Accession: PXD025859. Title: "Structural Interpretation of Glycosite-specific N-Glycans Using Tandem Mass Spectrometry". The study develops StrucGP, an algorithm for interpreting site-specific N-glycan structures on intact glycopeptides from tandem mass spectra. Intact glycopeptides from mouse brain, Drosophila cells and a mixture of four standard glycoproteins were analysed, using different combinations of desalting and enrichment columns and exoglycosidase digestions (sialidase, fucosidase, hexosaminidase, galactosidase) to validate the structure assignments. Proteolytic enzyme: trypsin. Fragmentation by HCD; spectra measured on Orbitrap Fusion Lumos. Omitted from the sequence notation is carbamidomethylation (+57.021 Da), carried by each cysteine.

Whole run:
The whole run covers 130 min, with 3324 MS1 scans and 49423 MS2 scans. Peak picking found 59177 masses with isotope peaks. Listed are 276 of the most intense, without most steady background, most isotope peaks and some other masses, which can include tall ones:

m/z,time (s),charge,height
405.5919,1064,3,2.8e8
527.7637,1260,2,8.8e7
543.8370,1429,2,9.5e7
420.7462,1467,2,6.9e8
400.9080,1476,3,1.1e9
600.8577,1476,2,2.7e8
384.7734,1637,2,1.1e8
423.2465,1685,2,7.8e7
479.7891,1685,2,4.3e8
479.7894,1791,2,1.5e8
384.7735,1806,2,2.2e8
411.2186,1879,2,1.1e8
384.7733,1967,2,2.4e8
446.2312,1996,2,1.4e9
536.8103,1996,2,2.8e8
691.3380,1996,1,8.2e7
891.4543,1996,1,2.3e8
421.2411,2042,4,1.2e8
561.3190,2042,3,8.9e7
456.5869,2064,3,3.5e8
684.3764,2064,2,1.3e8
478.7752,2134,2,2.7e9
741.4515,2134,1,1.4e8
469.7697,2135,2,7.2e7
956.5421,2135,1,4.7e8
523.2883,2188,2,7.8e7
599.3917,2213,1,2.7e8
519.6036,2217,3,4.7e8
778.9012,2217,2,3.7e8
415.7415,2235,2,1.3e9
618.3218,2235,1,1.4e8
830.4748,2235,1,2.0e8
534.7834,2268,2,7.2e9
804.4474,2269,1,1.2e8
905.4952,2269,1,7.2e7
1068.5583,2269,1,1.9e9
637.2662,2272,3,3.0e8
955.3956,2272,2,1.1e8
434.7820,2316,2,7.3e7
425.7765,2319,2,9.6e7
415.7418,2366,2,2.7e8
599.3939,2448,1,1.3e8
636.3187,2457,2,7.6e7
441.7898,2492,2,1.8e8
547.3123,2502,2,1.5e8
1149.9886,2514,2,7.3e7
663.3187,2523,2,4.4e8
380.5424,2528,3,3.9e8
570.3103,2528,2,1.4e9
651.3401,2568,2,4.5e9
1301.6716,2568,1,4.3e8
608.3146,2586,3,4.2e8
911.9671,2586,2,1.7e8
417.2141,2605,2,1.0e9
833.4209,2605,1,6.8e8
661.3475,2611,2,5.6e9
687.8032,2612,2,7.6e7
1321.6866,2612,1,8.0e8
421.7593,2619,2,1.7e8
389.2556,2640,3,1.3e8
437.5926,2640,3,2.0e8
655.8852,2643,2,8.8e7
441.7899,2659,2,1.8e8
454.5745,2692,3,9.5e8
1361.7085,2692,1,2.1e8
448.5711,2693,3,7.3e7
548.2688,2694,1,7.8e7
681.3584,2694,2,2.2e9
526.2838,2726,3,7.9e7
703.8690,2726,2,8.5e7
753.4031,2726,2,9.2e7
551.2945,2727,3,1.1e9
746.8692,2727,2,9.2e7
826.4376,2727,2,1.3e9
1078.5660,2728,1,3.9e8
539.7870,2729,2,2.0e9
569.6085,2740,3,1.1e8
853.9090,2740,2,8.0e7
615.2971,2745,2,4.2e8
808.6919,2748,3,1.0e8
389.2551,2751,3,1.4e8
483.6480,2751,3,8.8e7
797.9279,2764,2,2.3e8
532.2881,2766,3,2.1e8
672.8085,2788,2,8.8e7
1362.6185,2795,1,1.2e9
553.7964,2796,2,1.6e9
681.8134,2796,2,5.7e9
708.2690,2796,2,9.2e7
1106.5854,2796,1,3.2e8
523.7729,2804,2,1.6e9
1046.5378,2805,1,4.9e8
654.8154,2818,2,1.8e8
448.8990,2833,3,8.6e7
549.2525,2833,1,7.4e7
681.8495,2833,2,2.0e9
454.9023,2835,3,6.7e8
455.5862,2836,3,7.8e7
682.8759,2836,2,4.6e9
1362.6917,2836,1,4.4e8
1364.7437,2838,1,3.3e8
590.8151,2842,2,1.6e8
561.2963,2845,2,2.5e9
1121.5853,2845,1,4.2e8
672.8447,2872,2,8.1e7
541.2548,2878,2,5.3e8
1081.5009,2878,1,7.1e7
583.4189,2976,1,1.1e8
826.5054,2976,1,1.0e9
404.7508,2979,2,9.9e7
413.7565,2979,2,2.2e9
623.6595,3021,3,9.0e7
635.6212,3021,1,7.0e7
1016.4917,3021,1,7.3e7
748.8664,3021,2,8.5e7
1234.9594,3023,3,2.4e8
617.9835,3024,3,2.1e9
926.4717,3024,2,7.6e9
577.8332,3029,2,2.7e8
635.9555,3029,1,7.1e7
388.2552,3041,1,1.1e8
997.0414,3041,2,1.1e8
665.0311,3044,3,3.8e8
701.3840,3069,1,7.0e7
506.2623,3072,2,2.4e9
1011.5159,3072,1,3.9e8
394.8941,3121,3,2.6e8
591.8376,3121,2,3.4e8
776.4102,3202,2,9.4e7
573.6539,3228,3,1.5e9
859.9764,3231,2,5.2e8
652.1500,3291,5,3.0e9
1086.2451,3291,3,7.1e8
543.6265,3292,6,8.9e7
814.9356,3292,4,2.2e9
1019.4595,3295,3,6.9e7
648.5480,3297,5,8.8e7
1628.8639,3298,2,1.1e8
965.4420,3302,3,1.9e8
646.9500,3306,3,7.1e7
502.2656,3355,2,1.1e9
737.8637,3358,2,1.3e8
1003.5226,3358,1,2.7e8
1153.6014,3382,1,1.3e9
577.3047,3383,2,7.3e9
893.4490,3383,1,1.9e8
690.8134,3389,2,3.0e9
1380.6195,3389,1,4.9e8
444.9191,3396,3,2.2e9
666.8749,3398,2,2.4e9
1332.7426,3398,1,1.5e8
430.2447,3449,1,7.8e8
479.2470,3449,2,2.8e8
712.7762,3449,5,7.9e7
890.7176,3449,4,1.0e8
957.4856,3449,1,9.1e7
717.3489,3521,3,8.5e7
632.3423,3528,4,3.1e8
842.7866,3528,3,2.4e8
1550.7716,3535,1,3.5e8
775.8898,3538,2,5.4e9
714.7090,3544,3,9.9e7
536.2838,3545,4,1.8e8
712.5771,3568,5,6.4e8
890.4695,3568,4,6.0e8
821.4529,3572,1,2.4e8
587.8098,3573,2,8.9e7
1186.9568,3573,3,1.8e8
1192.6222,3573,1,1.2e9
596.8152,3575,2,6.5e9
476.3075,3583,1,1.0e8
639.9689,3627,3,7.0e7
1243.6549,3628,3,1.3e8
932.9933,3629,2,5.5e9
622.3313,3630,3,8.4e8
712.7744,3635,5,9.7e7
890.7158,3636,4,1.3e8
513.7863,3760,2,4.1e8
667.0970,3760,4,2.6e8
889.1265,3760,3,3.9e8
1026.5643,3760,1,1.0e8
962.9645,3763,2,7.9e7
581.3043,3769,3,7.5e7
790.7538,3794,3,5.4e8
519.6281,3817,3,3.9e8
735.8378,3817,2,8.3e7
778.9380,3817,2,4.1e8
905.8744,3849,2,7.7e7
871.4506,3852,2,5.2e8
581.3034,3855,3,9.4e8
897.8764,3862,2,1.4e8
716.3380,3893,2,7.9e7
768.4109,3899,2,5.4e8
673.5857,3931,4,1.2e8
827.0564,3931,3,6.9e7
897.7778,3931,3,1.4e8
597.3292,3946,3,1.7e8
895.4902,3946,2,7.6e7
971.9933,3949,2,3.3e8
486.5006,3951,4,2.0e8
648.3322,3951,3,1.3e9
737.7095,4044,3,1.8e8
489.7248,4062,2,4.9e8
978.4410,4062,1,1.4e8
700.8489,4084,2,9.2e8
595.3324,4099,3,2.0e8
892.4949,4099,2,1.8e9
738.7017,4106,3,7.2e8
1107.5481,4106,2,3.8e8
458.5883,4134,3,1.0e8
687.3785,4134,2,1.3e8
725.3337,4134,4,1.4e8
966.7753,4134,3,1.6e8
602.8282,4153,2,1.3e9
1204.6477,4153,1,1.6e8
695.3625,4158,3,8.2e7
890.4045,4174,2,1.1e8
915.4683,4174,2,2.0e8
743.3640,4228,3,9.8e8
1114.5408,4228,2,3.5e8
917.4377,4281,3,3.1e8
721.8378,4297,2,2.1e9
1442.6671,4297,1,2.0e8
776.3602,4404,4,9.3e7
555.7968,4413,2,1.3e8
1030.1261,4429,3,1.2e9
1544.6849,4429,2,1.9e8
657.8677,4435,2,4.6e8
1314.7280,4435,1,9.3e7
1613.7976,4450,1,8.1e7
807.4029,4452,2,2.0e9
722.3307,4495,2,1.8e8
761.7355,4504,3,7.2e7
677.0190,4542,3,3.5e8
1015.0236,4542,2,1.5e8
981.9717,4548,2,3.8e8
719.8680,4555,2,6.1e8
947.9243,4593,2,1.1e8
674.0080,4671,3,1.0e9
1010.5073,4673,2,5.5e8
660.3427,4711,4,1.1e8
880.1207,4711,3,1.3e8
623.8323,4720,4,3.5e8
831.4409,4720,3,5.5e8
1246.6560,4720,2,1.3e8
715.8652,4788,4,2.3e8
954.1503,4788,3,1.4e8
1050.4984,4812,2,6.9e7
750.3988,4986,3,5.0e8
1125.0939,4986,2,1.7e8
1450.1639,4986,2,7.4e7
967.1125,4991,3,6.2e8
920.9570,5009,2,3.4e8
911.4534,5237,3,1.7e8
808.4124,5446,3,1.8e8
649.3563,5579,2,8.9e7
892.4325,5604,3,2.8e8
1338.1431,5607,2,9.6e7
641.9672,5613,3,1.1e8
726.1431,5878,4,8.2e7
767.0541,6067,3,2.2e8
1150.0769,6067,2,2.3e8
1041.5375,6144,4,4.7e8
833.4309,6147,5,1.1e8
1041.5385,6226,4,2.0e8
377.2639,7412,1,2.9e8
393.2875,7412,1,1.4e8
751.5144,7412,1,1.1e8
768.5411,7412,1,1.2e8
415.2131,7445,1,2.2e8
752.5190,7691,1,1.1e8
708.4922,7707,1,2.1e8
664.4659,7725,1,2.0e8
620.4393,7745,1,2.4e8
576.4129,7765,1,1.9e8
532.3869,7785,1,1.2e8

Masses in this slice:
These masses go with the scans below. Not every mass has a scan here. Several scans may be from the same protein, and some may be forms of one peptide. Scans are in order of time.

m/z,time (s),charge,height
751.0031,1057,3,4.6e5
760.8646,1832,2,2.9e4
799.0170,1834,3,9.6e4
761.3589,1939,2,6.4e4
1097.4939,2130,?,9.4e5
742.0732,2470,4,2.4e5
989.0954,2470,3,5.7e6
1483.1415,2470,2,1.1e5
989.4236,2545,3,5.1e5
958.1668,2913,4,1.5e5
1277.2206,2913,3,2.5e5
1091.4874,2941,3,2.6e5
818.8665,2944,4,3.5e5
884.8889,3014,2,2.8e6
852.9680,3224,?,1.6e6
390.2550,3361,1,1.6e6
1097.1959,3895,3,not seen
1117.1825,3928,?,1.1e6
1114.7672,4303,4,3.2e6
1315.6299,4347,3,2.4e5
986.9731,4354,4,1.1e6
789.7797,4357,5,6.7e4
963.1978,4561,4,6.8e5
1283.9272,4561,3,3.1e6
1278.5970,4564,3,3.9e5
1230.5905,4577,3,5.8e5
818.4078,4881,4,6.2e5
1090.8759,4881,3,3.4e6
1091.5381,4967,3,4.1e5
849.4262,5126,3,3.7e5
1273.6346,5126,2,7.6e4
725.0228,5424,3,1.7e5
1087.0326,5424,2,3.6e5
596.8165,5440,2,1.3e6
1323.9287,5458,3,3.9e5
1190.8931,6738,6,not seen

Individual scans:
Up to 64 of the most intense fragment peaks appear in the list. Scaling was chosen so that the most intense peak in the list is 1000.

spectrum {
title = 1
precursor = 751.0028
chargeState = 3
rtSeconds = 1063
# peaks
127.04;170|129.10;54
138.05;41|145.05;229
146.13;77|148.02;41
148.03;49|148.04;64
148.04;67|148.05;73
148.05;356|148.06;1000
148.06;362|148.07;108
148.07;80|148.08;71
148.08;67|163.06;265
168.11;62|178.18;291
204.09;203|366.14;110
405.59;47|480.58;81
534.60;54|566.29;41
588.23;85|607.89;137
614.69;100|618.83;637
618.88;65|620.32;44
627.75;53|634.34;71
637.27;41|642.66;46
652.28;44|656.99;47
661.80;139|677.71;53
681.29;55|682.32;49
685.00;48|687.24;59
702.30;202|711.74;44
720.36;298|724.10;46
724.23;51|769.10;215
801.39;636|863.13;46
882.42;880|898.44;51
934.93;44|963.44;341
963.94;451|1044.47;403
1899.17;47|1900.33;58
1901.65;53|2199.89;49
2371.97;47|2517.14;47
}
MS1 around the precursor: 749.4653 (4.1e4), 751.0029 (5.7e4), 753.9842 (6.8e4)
Assignment: no peptide assigned

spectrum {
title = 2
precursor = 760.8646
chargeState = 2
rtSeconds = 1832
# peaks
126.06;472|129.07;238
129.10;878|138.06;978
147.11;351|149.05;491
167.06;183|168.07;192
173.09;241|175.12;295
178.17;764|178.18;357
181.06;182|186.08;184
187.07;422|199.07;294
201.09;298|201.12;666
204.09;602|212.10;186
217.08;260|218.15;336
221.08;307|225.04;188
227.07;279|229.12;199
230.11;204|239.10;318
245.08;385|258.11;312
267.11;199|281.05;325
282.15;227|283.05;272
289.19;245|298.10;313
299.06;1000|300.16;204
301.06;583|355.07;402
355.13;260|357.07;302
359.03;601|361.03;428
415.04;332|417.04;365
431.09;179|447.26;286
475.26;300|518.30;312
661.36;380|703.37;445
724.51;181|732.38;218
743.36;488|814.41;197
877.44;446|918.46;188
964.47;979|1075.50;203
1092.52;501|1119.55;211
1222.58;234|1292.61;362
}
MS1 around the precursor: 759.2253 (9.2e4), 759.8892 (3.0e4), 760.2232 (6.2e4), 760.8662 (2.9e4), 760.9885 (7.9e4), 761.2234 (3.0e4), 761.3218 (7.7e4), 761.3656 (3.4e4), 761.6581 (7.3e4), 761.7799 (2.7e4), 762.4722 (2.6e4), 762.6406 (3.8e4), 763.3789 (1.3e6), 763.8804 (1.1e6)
Assignment: EVAEQSSESVQTAR 99%
From: Epsin-2 (Epn2, Q8CHU3)
Fragment annotation: 175.12 y1; 201.12 a2; 229.12 b2; 282.15 b3-H2O; 300.16 b3; 475.26 y4; 661.36 y6; 877.44 y8; 964.47 y9; 1075.50 y10-NH3; 1092.52 y10; 1292.61 y12
Likely also present: EDAGEYECHASNSQGQASAAAK (3+), giving 147.11 y1; 218.15 y2; 245.08 b2; 289.19 y3; 447.26 y5; 518.30 y6; 703.37 y8; 918.46 y10; 1119.55 y12

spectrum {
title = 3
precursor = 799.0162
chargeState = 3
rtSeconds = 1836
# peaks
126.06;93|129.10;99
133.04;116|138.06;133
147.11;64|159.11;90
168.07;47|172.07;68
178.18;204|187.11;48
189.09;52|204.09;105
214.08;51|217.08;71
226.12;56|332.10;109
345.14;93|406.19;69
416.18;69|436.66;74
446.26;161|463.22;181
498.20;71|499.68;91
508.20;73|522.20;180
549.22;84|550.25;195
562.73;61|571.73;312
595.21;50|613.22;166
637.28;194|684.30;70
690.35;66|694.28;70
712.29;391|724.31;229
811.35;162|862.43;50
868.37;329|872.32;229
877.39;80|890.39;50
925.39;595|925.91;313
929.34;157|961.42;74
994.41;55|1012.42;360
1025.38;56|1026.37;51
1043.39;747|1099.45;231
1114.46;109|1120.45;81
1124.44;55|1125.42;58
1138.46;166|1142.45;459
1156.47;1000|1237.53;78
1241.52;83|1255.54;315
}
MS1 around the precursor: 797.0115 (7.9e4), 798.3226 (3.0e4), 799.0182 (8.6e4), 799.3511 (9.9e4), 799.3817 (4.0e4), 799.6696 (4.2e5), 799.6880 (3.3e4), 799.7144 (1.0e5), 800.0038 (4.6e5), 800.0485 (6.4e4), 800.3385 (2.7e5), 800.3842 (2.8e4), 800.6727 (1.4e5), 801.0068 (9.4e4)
Assignment: SEQAEPPAAADTHEAGDQNEAEK 90%
From: Na(+)/H(+) exchange regulatory cofactor NHE-RF1 (Nherf1, P70441)
Fragment annotation: 129.10 y1-H2O; 147.11 y1; 189.09 a2; 217.08 b2; 345.14 b3; 416.18 b4; 877.39 y17++; 890.39 y8; 925.91 y18++; 961.42 y9
Likely also present: GSDHTDVCGNVVGSSGGSSSSGGSDK (3+), giving 406.19 y4; 463.22 y5; 498.20 b5; 550.25 y6; 613.22 b6; 637.28 y7; 712.29 b7; 724.31 y8; 811.35 y9; 868.37 y10; 872.32 b8; 925.39 y11; 929.34 b9; 1012.42 y12; 1043.39 b10; 1099.45 y13; 1142.45 b11; 1156.47 y14; 1241.52 b12; 1255.54 y15

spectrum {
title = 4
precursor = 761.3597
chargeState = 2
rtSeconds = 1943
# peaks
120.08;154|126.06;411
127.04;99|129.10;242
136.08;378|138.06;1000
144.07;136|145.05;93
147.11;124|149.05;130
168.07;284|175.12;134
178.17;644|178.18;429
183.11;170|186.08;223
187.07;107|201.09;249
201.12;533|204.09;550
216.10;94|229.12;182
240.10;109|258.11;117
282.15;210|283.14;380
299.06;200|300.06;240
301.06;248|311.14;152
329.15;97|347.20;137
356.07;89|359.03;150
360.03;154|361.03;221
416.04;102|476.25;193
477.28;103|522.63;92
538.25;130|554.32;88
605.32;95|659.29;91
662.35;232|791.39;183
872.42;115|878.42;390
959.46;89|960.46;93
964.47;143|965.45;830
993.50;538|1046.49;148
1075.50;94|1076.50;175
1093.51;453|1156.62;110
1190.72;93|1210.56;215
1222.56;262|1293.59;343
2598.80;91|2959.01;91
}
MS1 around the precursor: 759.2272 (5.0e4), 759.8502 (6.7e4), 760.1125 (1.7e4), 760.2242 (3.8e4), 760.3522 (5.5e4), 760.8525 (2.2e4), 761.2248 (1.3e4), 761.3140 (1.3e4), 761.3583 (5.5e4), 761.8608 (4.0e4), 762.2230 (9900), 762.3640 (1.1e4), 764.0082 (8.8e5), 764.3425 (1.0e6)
Against scan 2, this peptide measures about 0.99 Da heavier. The peaks in common include scan 2's b2 and y1. Moved by the same mass: scan 2's y4 to 476.25, y6 to 662.35, y8 to 878.42, y9 to 965.45, y10 to 1093.51.
Assignment: EVAEQSSESVQ(deam)TAR 99%
From: Epsin-2 (Epn2, Q8CHU3)
Fragment annotation: 175.12 y1; 201.12 a2; 229.12 b2; 282.15 b3-H2O; 329.15 int AEQ; 347.20 y3; 476.25 y4; 538.25 y10-H2O++; 662.35 y6; 791.39 y7; 878.42 y8; 965.45 y9; 1075.50 y10-H2O; 1093.51 y10; 1222.56 y11; 1293.59 y12

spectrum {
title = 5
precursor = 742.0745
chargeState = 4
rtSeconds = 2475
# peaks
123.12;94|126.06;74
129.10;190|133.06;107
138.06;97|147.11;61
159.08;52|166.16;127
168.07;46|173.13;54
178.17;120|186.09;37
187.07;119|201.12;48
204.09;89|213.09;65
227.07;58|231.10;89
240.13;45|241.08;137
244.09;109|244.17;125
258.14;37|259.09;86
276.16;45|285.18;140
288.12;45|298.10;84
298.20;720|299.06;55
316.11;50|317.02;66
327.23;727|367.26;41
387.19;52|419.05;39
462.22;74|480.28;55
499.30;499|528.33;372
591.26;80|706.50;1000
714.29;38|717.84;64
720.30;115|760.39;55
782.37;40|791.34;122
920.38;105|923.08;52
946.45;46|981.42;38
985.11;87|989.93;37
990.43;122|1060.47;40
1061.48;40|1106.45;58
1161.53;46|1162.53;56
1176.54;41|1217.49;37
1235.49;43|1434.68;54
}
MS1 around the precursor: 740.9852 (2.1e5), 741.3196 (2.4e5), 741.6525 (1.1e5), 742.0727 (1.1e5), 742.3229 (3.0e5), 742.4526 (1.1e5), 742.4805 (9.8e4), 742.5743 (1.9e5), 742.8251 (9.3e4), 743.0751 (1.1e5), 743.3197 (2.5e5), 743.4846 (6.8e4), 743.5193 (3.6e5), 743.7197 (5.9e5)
Assignment: VTEGVTEEEDKEAQGQEGEEAEEGEEK 90%
From: Neurofilament heavy polypeptide (Nefh, P19246)
Fragment annotation: 129.10 y1-H2O; 147.11 y1; 173.13 a2; 201.12 b2; 258.14 y2-H2O; 276.16 y2; 387.19 b4; 462.22 y4; 591.26 y5; 720.30 y6; 791.34 y7; 920.38 y8; 1106.45 y10; 1217.49 y11-H2O; 1235.49 y11

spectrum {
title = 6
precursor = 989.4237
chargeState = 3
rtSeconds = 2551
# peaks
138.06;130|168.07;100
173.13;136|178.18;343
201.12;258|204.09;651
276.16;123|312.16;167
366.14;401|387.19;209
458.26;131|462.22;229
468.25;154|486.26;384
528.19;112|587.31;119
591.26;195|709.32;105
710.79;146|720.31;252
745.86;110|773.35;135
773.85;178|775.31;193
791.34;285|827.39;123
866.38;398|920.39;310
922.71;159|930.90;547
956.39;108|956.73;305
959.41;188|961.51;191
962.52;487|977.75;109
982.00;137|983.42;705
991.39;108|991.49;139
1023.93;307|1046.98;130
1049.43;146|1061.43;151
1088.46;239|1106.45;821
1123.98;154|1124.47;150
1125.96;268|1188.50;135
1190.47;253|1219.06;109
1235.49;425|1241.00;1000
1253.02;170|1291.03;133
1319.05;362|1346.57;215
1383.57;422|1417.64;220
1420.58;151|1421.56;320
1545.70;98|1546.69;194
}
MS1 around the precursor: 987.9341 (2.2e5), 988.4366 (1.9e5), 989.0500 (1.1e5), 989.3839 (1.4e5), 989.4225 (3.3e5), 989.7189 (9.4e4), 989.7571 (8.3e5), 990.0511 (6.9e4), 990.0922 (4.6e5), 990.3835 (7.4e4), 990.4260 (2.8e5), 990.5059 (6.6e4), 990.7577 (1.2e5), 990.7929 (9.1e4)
Compared with scan 5, this peptide measures about 0.98 Da heavier. Recurring here: that scan's y2, y4, y5, y6, y7, y8, y10 and y11.
Assignment: VTEGVTEEEDKEAQGQ(deam)EGEEAEEGEEK 55%; VTEGVTEEEDKEAQ(deam)GQEGEEAEEGEEK 40%
From: Neurofilament heavy polypeptide (Nefh, P19246)
Fragment annotation (first sequence): 173.13 a2; 201.12 b2; 276.16 y2; 312.16 b3-H2O; 387.19 b4; 458.26 a5; 462.22 y4; 468.25 b5-H2O; 486.26 b5; 587.31 b6; 591.26 y5; 709.32 b13++; 720.31 y6; 773.35 b14++; 773.85 b14++ 13C; 775.31 y14++; 791.34 y7; 827.39 b8-H2O; 866.38 b16++; 920.39 y8; 922.71 y25+++; 930.90 b17++; 956.39 y26+++; 956.73 y26+++ 13C; 959.41 b18++; 983.42 prec-H2O+++; 1023.93 b19++; 1049.43 y9; 1061.43 y19++; 1088.46 b20++; 1106.45 y10; 1123.98 b21++; 1125.96 y20++; 1188.50 b22++; 1190.47 y21++; 1235.49 y11; 1241.00 y22++; 1253.02 b23++; 1319.05 y24++; 1383.57 y25++; 1417.64 b13; 1421.56 y13; 1545.70 b14

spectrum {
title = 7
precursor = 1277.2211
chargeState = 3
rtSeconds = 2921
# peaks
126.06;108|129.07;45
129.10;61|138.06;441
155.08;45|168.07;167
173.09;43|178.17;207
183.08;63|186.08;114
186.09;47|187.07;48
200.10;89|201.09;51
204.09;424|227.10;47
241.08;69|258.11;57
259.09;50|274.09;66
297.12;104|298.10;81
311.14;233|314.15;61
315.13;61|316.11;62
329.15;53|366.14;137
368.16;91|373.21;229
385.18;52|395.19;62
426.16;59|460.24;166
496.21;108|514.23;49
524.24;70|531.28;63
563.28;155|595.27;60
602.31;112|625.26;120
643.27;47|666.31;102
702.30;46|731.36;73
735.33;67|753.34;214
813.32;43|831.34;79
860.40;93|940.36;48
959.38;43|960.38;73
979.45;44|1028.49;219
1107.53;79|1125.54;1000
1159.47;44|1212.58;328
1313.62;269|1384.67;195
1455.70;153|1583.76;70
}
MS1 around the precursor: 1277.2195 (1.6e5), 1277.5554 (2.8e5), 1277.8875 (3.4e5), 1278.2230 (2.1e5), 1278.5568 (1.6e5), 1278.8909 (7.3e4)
Assignment: EAQGQEGEEAEEGEEKEEEEGAAATSPPAEEAASPEK 90%
From: Neurofilament heavy polypeptide (Nefh, P19246)
Fragment annotation: 129.07 int GA; 129.10 y1-H2O; 173.09 a2; 183.08 b2-H2O; 186.09 int QG; 187.07 int EG; 200.10 int AQ; 201.09 b2; 227.10 int PE; 241.08 int EE-H2O; 258.11 int QE; 259.09 int EE; 297.12 int GQE-H2O; 298.10 int EGE-H2O; 311.14 b3-H2O; 314.15 int QGQ; 315.13 int GQE; 316.11 int EGE; 329.15 b3; 368.16 b4-H2O; 373.21 y3; 385.18 int AQGQ; 395.19 int PPAE; 460.24 y4; 496.21 b5-H2O; 514.23 b5; 524.24 int PPAEE; 531.28 y5; 563.28 y11++; 595.27 int PPAEEA; 602.31 y6; 625.26 b6-H2O; 643.27 b6; 731.36 y7; 860.40 y8; 940.36 b9-H2O; 1028.49 y10; 1107.53 y11-H2O; 1125.54 y11; 1212.58 y12; 1313.62 y13; 1384.67 y14; 1455.70 y15; 1583.76 y17

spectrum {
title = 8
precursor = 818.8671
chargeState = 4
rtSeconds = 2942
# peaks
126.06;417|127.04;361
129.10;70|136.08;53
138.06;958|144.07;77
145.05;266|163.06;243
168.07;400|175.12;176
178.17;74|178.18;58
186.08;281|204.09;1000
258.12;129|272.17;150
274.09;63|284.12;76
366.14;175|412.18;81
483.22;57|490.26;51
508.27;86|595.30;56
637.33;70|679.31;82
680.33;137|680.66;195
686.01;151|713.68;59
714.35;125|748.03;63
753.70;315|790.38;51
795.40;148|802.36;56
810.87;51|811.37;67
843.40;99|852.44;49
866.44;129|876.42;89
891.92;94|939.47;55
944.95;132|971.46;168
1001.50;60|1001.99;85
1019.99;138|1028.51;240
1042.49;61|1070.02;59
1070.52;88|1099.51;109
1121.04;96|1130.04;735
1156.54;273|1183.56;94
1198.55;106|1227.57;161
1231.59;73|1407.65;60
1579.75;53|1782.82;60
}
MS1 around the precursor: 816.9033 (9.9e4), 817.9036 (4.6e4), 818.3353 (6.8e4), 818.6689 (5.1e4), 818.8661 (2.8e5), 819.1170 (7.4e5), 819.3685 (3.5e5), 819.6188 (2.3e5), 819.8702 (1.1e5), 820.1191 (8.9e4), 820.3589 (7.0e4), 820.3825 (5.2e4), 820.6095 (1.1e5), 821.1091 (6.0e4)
Assignment: WALHSASVSHNASAFTVDR with an N-glycan of about 1216 Da, composition not settled 90%
From: Protein sidekick-2 (Sdk2, Q6V4S5)
Fragment annotation: 138.06 ox HexNAc fragment; 144.07 ox HexNAc fragment; 168.07 ox HexNAc-2H2O; 175.12 y1; 186.08 ox HexNAc-H2O; 204.09 ox HexNAc; 258.12 b2; 366.14 ox HexHexNAc; 490.26 y4; 508.27 b4; 595.30 b5; 637.33 y5; 686.01 Y0+++; 753.70 Y1+++; 795.40 y7; 843.40 y16++; 852.44 b8; 866.44 y8; 939.47 b9; 1028.51 Y0++; 1130.04 Y1++; 1231.59 Y2++

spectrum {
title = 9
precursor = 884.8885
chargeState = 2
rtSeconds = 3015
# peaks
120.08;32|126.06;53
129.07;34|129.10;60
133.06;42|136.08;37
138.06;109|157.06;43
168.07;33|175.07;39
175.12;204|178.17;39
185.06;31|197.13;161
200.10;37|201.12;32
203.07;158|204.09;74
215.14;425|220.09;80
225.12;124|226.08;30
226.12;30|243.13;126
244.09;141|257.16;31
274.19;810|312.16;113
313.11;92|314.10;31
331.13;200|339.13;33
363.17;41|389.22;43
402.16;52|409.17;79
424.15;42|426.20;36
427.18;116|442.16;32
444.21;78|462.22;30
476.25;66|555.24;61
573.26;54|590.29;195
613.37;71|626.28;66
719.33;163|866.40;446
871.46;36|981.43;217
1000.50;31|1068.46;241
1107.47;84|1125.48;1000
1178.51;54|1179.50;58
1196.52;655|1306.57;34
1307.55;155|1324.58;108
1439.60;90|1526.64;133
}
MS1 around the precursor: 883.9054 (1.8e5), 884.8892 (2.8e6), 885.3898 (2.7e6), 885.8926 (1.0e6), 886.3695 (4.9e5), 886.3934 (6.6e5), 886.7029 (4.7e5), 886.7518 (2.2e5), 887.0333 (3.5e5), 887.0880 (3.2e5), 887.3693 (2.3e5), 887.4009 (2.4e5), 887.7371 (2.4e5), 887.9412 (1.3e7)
Assignment: ELSDQAGSDFENSDVR 99%
From: Heat shock 70 kDa protein 12A (Hspa12a, Q8K0U4)
Fragment annotation: 120.08 imm F; 129.07 int AG; 175.07 int SD-CO; 175.12 y1; 185.06 int SD-H2O; 200.10 int QA; 201.12 int LS; 203.07 int SD; 215.14 a2; 225.12 b2-H2O; 243.13 b2; 244.09 int DQ; 257.16 y2-NH3; 274.19 y2; 312.16 b3-H2O; 313.11 int SDQ-H2O; 331.13 int SDQ; 389.22 y3; 402.16 int SDQA; 427.18 b4-H2O; 444.21 int LSDQ; 476.25 y4; 555.24 b5-H2O; 590.29 y5; 626.28 b6-H2O; 719.33 y6; 866.40 y7; 981.43 y8; 1068.46 y9; 1107.47 y10-H2O; 1125.48 y10; 1178.51 y11-H2O; 1196.52 y11; 1306.57 y12-H2O; 1307.55 y12-NH3; 1324.58 y12; 1439.60 y13; 1526.64 y14

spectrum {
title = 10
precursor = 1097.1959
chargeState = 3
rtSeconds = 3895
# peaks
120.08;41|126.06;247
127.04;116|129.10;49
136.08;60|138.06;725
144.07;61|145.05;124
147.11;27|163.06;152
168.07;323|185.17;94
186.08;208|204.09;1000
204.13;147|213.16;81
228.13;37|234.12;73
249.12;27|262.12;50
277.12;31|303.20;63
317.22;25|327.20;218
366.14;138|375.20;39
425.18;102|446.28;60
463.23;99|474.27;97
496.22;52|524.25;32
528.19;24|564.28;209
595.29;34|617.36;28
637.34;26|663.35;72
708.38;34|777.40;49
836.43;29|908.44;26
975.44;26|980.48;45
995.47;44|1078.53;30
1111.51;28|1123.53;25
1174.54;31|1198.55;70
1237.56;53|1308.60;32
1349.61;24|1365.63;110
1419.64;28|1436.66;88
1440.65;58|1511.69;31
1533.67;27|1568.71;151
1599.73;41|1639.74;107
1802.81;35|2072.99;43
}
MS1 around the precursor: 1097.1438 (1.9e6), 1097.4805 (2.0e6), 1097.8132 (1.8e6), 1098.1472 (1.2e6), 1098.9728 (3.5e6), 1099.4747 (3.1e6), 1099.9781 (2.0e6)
Assignment: no reliable match

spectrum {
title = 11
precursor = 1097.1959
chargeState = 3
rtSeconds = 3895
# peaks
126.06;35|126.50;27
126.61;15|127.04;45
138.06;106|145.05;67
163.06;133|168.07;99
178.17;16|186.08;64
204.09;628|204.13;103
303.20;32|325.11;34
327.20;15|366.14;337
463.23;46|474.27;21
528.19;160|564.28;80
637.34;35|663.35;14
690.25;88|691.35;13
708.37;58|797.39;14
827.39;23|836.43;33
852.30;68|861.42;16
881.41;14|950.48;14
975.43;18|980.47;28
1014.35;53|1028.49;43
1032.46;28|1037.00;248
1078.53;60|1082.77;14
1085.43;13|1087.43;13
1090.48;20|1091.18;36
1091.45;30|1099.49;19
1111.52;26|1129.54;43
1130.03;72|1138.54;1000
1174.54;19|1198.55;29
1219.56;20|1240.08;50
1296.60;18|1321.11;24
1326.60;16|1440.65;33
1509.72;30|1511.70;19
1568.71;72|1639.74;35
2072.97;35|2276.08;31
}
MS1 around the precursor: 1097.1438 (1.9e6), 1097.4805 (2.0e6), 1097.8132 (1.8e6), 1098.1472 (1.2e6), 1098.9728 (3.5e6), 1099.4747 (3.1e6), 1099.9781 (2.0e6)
Assignment: unknown

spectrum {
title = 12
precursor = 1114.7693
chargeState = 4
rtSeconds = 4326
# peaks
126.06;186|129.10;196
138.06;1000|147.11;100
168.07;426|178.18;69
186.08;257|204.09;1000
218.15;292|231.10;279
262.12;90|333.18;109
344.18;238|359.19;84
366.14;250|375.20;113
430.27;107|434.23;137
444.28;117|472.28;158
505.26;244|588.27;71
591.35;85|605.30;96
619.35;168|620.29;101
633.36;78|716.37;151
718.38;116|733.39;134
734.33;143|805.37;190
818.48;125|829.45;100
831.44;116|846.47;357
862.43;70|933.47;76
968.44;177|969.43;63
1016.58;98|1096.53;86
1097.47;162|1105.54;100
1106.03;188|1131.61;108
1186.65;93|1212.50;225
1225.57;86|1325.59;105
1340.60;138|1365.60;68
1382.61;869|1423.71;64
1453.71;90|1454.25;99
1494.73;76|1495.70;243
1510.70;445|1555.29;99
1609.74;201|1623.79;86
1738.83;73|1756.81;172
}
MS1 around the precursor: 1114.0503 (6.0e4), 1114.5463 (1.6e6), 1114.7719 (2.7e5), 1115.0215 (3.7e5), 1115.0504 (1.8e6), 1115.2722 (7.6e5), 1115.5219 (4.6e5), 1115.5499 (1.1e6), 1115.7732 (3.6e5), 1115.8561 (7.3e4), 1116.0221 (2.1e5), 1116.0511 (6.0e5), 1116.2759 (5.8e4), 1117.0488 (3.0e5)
Assignment: no peptide assigned

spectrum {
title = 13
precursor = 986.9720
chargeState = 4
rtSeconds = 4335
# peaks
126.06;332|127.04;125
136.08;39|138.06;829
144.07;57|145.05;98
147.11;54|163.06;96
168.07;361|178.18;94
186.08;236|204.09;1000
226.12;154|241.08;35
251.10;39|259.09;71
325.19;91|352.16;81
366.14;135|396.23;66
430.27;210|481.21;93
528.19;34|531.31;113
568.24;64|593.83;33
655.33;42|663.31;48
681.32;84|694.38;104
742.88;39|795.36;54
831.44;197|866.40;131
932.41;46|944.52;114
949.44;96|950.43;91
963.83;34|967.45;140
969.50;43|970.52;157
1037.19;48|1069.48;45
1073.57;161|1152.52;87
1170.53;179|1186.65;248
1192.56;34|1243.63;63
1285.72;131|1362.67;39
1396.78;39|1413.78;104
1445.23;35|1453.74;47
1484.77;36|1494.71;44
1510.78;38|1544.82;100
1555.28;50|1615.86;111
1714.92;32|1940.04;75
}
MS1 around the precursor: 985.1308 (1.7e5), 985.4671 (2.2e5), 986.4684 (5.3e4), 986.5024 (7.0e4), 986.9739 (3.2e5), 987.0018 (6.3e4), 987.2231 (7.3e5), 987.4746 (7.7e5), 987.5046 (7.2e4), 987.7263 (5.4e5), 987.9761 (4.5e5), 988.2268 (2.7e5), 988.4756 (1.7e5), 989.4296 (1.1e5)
Assignment: VDHESLNATPQVAMQVLEIHYTPSVK carrying about 1038 Da of N-glycan of unsettled composition 90%
From: Cell adhesion molecule 2 (Cadm2, Q8BLQ9)
Fragment annotation: 136.08 imm Y; 138.06 ox HexNAc fragment; 144.07 ox HexNAc fragment; 147.11 y1; 168.07 ox HexNAc-2H2O; 186.08 ox HexNAc-H2O; 204.09 ox HexNAc; 226.12 int PQ; 325.19 int PQV; 352.16 b3; 366.14 ox HexHexNAc; 396.23 y10+++; 430.27 y4; 481.21 b4; 528.19 ox Hex2HexNAc; 531.31 y5; 568.24 b5; 593.83 y10++; 655.33 int PQVAMQ; 663.31 b6-H2O; 681.32 b6; 694.38 y6; 795.36 b7; 831.44 y7; 866.40 b8; 944.52 y8; 949.44 b9-H2O; 950.43 b9-NH3; 967.45 b9; 969.50 Y0+++; 970.52 y17++; 1037.19 Y1+++; 1073.57 y9; 1186.65 y10; 1192.56 b11; 1285.72 y11; 1362.67 b13; 1413.78 y12; 1453.74 Y0++; 1544.82 y13; 1555.28 Y1++; 1615.86 y14; 1714.92 y15; 1940.04 y17

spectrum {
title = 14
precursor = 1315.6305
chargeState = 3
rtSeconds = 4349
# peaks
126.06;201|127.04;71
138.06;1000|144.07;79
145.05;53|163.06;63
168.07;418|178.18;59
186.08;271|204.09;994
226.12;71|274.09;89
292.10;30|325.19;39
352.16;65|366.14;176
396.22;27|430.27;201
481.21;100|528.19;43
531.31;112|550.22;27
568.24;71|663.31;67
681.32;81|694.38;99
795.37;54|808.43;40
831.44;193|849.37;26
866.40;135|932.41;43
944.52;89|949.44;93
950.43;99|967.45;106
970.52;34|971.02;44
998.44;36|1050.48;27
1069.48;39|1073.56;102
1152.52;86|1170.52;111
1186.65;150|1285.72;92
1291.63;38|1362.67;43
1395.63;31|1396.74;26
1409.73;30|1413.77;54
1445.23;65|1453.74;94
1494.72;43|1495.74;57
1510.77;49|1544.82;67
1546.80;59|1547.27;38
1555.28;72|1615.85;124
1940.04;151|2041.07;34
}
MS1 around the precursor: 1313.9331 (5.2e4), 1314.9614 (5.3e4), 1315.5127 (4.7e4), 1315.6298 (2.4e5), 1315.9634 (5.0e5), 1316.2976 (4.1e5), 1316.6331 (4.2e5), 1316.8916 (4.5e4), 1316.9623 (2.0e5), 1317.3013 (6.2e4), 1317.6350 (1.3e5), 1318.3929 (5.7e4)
Assignment: VDHESLNATPQVAMQVLEIHYTPSVK with an N-glycan of about 1038 Da, composition not settled 90%
From: Cell adhesion molecule 2 (Cadm2, Q8BLQ9)
Fragment annotation: 138.06 ox HexNAc fragment; 144.07 ox HexNAc fragment; 168.07 ox HexNAc-2H2O; 186.08 ox HexNAc-H2O; 204.09 ox HexNAc; 226.12 int PQ; 325.19 int PQV; 352.16 b3; 366.14 ox HexHexNAc; 396.22 int PQVA; 430.27 y4; 481.21 b4; 528.19 ox Hex2HexNAc; 531.31 y5; 550.22 b5-H2O; 568.24 b5; 663.31 b6-H2O; 681.32 b6; 694.38 y6; 795.37 b7; 808.43 y14++; 831.44 y7; 849.37 b8-NH3; 866.40 b8; 944.52 y8; 949.44 b9-H2O; 950.43 b9-NH3; 967.45 b9; 970.52 y17++; 971.02 y17++ 13C; 1073.56 y9; 1186.65 y10; 1285.72 y11; 1291.63 b12; 1362.67 b13; 1396.74 y12-NH3; 1413.77 y12; 1453.74 Y0++; 1544.82 y13; 1555.28 Y1++; 1615.85 y14; 1940.04 y17; 2041.07 y18

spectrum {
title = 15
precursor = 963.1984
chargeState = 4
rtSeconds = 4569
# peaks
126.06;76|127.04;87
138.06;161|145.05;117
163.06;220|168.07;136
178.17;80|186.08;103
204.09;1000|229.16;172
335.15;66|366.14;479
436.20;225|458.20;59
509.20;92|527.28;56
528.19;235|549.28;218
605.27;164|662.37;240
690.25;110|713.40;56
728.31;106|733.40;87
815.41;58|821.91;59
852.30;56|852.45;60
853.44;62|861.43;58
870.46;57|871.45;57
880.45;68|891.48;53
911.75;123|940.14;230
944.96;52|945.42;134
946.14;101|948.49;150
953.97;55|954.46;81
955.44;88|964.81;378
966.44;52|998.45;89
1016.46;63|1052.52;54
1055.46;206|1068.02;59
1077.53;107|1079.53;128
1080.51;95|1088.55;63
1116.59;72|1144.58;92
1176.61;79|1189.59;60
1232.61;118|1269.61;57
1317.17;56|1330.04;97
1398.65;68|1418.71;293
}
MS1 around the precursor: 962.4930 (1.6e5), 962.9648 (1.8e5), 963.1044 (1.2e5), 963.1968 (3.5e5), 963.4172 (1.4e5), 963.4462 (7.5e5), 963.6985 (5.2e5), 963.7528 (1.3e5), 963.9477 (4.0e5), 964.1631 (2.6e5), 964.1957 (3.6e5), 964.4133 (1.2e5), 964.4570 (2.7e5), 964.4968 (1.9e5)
Assignment: GSQGQFPLTQN(HexNAc2Hex5)VTVVEGGTAILTCR 90%
From: Cell adhesion molecule 2 (Cadm2, Q8BLQ9)
Fragment annotation: 138.06 ox HexNAc fragment; 168.07 ox HexNAc-2H2O; 186.08 ox HexNAc-H2O; 204.09 ox HexNAc; 335.15 y2; 366.14 ox HexHexNAc; 436.20 y3; 458.20 b5; 528.19 ox Hex2HexNAc; 549.28 y4; 605.27 b6; 662.37 y5; 733.40 y6; 815.41 b8; 891.48 y8; 946.14 Y1+++; 948.49 y9; 1077.53 y10; 1176.61 y11; 1317.17 Y0++; 1418.71 Y1++

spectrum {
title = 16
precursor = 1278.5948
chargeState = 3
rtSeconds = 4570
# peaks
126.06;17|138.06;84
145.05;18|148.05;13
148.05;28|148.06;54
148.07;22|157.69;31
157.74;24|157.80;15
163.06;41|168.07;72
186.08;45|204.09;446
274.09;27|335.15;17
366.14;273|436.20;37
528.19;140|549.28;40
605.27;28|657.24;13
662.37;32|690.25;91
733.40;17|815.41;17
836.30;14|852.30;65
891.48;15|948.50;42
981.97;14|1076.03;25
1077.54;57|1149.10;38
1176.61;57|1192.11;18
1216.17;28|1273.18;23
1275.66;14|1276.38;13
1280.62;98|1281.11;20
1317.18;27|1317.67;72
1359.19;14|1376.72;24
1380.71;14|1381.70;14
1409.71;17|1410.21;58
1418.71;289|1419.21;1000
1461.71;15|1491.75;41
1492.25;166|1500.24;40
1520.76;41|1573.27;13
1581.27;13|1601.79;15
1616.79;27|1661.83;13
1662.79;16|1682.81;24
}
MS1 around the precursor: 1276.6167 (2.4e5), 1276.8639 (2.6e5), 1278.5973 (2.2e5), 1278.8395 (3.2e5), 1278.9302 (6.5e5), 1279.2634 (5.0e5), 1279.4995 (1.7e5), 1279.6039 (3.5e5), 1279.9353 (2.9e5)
Assignment: GSQGQFPLTQN(HexNAc2Hex4Fuc1)VTVVEGGTAILTCR 90%
From: Cell adhesion molecule 2 (Cadm2, Q8BLQ9)
Fragment annotation: 138.06 ox HexNAc fragment; 168.07 ox HexNAc-2H2O; 186.08 ox HexNAc-H2O; 204.09 ox HexNAc; 335.15 y2; 366.14 ox HexHexNAc; 436.20 y3; 528.19 ox Hex2HexNAc; 549.28 y4; 605.27 b6; 662.37 y5; 733.40 y6; 815.41 b8; 891.48 y8; 948.50 y9; 1077.54 y10; 1176.61 y11; 1317.18 Y0++; 1317.67 Y0++ 13C; 1376.72 y13; 1418.71 Y1++; 1491.75 Y1+Fuc++

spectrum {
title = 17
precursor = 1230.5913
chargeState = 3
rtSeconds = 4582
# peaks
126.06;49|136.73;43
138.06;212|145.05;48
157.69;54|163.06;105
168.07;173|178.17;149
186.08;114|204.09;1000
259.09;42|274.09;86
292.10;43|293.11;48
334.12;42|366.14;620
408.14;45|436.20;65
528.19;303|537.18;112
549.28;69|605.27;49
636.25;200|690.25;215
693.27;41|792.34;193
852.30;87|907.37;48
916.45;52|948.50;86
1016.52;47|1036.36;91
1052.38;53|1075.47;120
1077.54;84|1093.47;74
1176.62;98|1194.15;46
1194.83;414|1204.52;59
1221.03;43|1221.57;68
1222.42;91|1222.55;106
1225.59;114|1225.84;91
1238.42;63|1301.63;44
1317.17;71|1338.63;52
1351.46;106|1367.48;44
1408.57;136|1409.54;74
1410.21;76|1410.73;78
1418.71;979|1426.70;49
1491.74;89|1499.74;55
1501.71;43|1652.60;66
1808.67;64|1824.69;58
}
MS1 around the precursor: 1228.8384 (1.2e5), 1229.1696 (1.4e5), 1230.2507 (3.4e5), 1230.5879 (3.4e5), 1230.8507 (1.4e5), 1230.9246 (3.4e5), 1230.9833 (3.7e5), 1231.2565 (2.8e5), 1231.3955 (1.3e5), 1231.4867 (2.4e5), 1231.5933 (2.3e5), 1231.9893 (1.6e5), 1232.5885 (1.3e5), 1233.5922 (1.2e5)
Assignment: GSQGQFPLTQNVTVVEGGTAILTCR carrying about 1054 Da of N-glycan of unsettled composition, taking the precursor as the M+2 isotope peak 90%
From: Cell adhesion molecule 2 (Cadm2, Q8BLQ9)
Fragment annotation: 138.06 ox HexNAc fragment; 168.07 ox HexNAc-2H2O; 186.08 ox HexNAc-H2O; 204.09 ox HexNAc; 366.14 ox HexHexNAc; 436.20 y3; 528.19 ox Hex2HexNAc; 549.28 y4; 605.27 b6; 948.50 y9; 1077.54 y10; 1176.62 y11; 1317.17 Y0++; 1418.71 Y1++

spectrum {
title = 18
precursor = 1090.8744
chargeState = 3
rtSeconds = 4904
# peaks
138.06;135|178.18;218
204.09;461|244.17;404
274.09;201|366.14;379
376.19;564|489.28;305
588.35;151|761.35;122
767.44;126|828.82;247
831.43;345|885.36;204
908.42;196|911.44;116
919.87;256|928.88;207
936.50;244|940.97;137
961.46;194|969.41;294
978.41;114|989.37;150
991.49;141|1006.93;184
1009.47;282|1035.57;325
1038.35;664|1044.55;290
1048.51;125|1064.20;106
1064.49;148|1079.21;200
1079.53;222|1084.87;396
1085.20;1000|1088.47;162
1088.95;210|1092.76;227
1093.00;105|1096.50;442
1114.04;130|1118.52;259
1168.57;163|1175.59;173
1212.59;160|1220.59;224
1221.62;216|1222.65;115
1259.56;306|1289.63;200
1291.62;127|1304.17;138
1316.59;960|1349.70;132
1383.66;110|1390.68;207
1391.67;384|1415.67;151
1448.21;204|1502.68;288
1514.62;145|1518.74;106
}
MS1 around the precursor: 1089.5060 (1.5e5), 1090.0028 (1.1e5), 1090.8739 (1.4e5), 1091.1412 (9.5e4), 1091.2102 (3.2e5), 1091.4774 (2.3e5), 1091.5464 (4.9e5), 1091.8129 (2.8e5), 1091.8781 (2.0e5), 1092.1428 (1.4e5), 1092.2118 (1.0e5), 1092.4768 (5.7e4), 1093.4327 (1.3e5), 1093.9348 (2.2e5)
Assignment: LNDHFPLVVWQTGSGTQTNMNVNEVISNR 90%
From: Fumarate hydratase, mitochondrial (Fh, P97807)
Fragment annotation: 376.19 y3; 489.28 y4; 588.35 y5; 831.43 y7; 936.50 b8; 940.97 b17++; 961.46 y18++; 991.49 b18++; 1035.57 b9; 1044.55 y9; 1048.51 b19++; 1084.87 prec-H2O+++; 1085.20 prec-NH3+++; 1114.04 b20++; 1118.52 y20++; 1175.59 y10; 1220.59 b22++; 1289.63 y11; 1349.70 b11; 1390.68 y12; 1391.67 b25++; 1448.21 b26++; 1518.74 y13

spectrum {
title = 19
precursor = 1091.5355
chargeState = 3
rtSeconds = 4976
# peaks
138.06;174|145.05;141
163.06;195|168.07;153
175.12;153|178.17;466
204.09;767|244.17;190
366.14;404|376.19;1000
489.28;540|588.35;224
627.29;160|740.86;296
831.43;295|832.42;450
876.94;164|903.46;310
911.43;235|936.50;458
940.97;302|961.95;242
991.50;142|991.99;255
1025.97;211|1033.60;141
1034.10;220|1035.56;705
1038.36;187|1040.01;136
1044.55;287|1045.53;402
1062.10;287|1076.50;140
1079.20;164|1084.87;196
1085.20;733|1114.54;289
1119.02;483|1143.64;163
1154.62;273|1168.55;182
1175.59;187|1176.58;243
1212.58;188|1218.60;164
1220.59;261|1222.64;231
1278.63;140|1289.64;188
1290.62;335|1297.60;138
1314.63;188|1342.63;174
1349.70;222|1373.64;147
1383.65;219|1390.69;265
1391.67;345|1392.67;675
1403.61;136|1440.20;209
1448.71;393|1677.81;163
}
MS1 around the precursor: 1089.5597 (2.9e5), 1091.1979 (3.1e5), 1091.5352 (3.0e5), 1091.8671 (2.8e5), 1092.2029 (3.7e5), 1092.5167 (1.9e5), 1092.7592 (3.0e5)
Assignment: LNDHFPLVVWQTGSGTQTNMNVN(deam)EVISNR selected as M+1 90%
From: Fumarate hydratase, mitochondrial (Fh, P97807)
Fragment annotation: 175.12 y1; 376.19 y3; 489.28 y4; 588.35 y5; 627.29 b5; 832.42 y7; 876.94 b16++; 911.43 y17++; 936.50 b8; 940.97 b17++; 961.95 y18++; 991.50 b18++; 991.99 b18++ 13C; 1025.97 y19++; 1035.56 b9; 1040.01 b19-NH3++; 1045.53 y9; 1085.20 prec-H2O+++; 1119.02 y20++; 1168.55 y21++; 1176.58 y10; 1220.59 b22++; 1290.62 y11; 1314.63 y24-NH3++; 1342.63 b24++; 1349.70 b11; 1373.64 y12-H2O; 1383.65 b25-NH3++; 1391.67 y12; 1392.67 y12 13C; 1440.20 b26-NH3++; 1448.71 b26++; 1677.81 y15

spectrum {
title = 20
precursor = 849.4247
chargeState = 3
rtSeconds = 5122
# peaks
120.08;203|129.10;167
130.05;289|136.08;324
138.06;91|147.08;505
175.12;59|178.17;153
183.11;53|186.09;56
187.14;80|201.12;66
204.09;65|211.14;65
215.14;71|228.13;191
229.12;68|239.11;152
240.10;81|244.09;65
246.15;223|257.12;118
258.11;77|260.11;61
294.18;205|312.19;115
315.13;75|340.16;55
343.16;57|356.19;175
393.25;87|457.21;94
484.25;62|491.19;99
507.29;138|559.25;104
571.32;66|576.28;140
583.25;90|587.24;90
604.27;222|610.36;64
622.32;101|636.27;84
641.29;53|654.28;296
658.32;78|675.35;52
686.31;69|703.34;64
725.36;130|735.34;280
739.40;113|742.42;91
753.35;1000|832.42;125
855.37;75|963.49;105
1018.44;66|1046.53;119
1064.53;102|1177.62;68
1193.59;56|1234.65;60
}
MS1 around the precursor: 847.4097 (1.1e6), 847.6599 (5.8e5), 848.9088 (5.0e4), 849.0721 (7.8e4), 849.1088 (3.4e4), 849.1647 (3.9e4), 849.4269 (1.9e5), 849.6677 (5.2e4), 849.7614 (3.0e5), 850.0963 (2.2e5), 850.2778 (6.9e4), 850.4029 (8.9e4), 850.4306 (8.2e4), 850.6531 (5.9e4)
Assignment: THTQDAVPLTLGQEFSGYVQQVQ 99%
From: Fumarate hydratase, mitochondrial (Fh, P97807)
Fragment annotation: 120.08 imm F; 130.05 y1-NH3; 136.08 imm Y; 147.08 y1; 186.09 int GQ; 187.14 int LT-CO; 211.14 int PL; 215.14 int LT; 228.13 y2-H2O; 229.12 y2-NH3; 239.11 b2; 240.10 int QE-H2O; 244.09 int QD; 246.15 y2; 257.12 int QQ; 258.11 int QE; 294.18 int PLT-H2O; 312.19 int PLT; 315.13 int QDA; 340.16 b3; 356.19 y3-H2O; 484.25 y4-H2O; 583.25 b5; 610.36 int PLTLGQ; 636.27 b6-H2O; 654.28 b6; 725.36 a7; 735.34 b7-H2O; 753.35 b7; 963.49 b9; 1046.53 b10-H2O; 1064.53 b10; 1177.62 b11; 1234.65 b12

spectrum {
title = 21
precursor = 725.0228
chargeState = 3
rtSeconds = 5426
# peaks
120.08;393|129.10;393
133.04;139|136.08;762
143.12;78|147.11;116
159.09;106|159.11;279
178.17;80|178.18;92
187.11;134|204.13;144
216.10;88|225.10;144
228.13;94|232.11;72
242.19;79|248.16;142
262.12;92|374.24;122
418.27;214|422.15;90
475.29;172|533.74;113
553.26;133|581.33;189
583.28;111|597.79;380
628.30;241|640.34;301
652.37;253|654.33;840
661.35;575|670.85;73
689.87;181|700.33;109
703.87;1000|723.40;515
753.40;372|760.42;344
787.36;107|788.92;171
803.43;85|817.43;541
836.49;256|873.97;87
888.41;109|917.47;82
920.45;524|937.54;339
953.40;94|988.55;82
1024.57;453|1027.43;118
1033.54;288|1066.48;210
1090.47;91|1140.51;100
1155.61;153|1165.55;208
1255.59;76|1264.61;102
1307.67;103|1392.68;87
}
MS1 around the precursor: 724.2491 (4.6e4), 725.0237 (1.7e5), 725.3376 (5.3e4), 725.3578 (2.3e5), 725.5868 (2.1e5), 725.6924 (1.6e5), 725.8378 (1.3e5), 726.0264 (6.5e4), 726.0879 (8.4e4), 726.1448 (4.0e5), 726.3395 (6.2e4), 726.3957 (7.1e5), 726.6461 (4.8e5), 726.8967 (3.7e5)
Assignment: SVSQGFCFNILCVGETGLGK 99%
From: Septin-6 (Septin6, Q9R1T4)
Fragment annotation: 120.08 imm F; 129.10 y1-H2O; 133.04 imm C(cam); 147.11 y1; 159.11 y3++; 187.11 b2; 204.13 y2; 228.13 int GLG; 374.24 y4; 422.15 int CFN; 475.29 y5; 661.35 y7; 760.42 y8; 920.45 y9; 1027.43 b9; 1033.54 y10; 1140.51 b10
Likely also present: SHGLKPMAFNDGIYYNSDTSFGSFDK (4+), giving 225.10 b2; 553.26 y5; 700.33 y6; 787.36 y7; 888.41 y8; 1090.47 y10; 1255.59 b12

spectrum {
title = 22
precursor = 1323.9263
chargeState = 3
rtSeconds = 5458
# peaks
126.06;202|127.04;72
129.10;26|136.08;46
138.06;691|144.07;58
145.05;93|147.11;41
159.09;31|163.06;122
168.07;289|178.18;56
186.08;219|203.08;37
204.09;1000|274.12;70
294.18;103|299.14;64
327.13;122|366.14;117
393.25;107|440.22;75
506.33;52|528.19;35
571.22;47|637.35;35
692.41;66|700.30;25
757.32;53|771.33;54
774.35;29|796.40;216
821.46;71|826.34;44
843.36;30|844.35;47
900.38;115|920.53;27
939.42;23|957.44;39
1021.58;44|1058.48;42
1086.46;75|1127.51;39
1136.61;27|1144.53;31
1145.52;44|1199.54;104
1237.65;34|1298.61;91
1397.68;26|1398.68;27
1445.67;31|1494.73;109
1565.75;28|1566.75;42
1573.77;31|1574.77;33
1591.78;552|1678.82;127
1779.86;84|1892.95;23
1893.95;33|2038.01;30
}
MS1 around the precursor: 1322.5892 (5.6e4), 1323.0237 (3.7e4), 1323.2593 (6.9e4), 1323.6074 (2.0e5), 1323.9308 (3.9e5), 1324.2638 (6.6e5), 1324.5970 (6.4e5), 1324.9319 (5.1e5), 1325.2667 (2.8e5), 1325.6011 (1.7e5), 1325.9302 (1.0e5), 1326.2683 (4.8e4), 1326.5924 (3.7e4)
Assignment: MAAISESN(deam)INLCGSHCGVSIGEDGPSQMALEDLAMFR selected as M+1 25%; MAAISESN(deam)IN(deam)LCGSHCGVSIGEDGPSQMALEDLAMFR 10%; other 65%
From: Transketolase (Tkt, P40142), if the peptide is right
Fragment annotation (first sequence): 203.08 b2; 274.12 b3; 637.35 y5; 1565.75 y14; 1566.75 y14 13C

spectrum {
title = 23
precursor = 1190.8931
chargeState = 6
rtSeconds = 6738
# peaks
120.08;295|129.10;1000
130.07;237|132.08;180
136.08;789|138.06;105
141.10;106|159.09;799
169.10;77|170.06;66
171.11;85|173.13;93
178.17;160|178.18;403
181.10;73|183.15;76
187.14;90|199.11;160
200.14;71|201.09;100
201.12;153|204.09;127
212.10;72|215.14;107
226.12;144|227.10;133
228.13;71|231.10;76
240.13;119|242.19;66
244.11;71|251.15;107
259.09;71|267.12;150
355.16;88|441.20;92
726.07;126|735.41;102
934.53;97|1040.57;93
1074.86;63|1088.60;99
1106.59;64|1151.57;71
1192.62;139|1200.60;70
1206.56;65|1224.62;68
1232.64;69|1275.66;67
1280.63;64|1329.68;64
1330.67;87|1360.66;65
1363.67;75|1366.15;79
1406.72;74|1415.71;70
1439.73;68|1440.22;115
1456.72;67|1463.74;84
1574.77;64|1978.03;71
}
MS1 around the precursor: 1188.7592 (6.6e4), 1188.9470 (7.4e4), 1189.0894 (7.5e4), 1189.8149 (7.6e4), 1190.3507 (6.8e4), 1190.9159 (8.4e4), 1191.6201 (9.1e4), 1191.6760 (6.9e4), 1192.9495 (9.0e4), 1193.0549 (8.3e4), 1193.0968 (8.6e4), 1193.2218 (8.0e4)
Assignment: no peptide assigned

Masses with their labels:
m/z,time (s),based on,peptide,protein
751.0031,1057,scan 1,unknown,-
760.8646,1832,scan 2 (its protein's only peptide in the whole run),EVAEQSSESVQTAR,Epn2 (rests on one peptide)
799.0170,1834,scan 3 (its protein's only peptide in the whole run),SEQAEPPAAADTHEAGDQNEAEK,Nherf1 (rests on one peptide)
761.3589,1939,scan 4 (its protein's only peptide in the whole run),EVAEQSSESVQ(deam)TAR,Epn2 (rests on one peptide)
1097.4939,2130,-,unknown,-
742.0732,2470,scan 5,VTEGVTEEEDKEAQGQEGEEAEEGEEK,Nefh
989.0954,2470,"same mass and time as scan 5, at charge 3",VTEGVTEEEDKEAQGQEGEEAEEGEEK,Nefh
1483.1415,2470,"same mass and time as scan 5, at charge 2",VTEGVTEEEDKEAQGQEGEEAEEGEEK,Nefh
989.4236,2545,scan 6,VTEGVTEEEDKEAQGQ(deam)EGEEAEEGEEK (site uncertain),Nefh
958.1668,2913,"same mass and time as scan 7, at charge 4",EAQGQEGEEAEEGEEKEEEEGAAATSPPAEEAASPEK,Nefh
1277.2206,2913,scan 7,EAQGQEGEEAEEGEEKEEEEGAAATSPPAEEAASPEK,Nefh
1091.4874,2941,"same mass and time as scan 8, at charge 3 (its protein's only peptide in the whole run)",WALHSASVSHNASAFTVDR carrying about 1216 Da of N-glycan of unsettled composition,Sdk2 (rests on one peptide)
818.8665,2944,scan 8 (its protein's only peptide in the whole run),WALHSASVSHNASAFTVDR plus an N-glycan near 1216 Da; its composition is open,Sdk2 (rests on one peptide)
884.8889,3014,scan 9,ELSDQAGSDFENSDVR,Hspa12a
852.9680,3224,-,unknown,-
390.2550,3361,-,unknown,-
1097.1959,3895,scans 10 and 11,unknown,-
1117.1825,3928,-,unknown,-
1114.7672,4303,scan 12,unknown,-
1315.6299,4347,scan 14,VDHESLNATPQVAMQVLEIHYTPSVK carrying about 1038 Da of N-glycan of unsettled composition,Cadm2
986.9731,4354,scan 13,VDHESLNATPQVAMQVLEIHYTPSVK carrying about 1038 Da of N-glycan of unsettled composition,Cadm2
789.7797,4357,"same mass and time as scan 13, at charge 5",VDHESLNATPQVAMQVLEIHYTPSVK plus an N-glycan near 1038 Da; its composition is open,Cadm2
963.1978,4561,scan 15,GSQGQFPLTQN(HexNAc2Hex5)VTVVEGGTAILTCR,Cadm2
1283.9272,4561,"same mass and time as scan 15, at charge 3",GSQGQFPLTQN(HexNAc2Hex5)VTVVEGGTAILTCR,Cadm2
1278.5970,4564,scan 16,GSQGQFPLTQN(HexNAc2Hex4Fuc1)VTVVEGGTAILTCR,Cadm2
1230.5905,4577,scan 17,"GSQGQFPLTQNVTVVEGGTAILTCR plus an N-glycan near 1054 Da; its composition is open, taking the precursor as the M+2 isotope peak",Cadm2
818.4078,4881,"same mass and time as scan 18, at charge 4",LNDHFPLVVWQTGSGTQTNMNVNEVISNR,Fh
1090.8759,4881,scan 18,LNDHFPLVVWQTGSGTQTNMNVNEVISNR,Fh
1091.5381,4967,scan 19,LNDHFPLVVWQTGSGTQTNMNVN(deam)EVISNR selected as M+1,Fh
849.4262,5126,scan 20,THTQDAVPLTLGQEFSGYVQQVQ,Fh
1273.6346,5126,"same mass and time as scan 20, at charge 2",THTQDAVPLTLGQEFSGYVQQVQ,Fh
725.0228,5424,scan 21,SVSQGFCFNILCVGETGLGK,Septin6
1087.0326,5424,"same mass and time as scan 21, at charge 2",SVSQGFCFNILCVGETGLGK,Septin6
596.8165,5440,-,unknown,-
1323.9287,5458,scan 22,MAAISESN(deam)INLCGSHCGVSIGEDGPSQMALEDLAMFR selected as M+1 (only a guess),"Tkt, if the peptide is right"
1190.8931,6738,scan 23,unknown,-

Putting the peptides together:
- Scans 5, 6 and 7: 2 peptides of Neurofilament heavy polypeptide (Nefh, P19246). These scans cover residues 464-511 of its 1090 residues.
- Scans 13, 14, 15, 16 and 17: 2 peptides of Cell adhesion molecule 2 (Cadm2, Q8BLQ9). These scans cover residues 21-45 and 205-230 of its 435 residues.
- Scans 18, 19 and 20: 2 peptides of Fumarate hydratase, mitochondrial (Fh, P97807). These scans cover residues 129-157 and 231-253 of its 507 residues.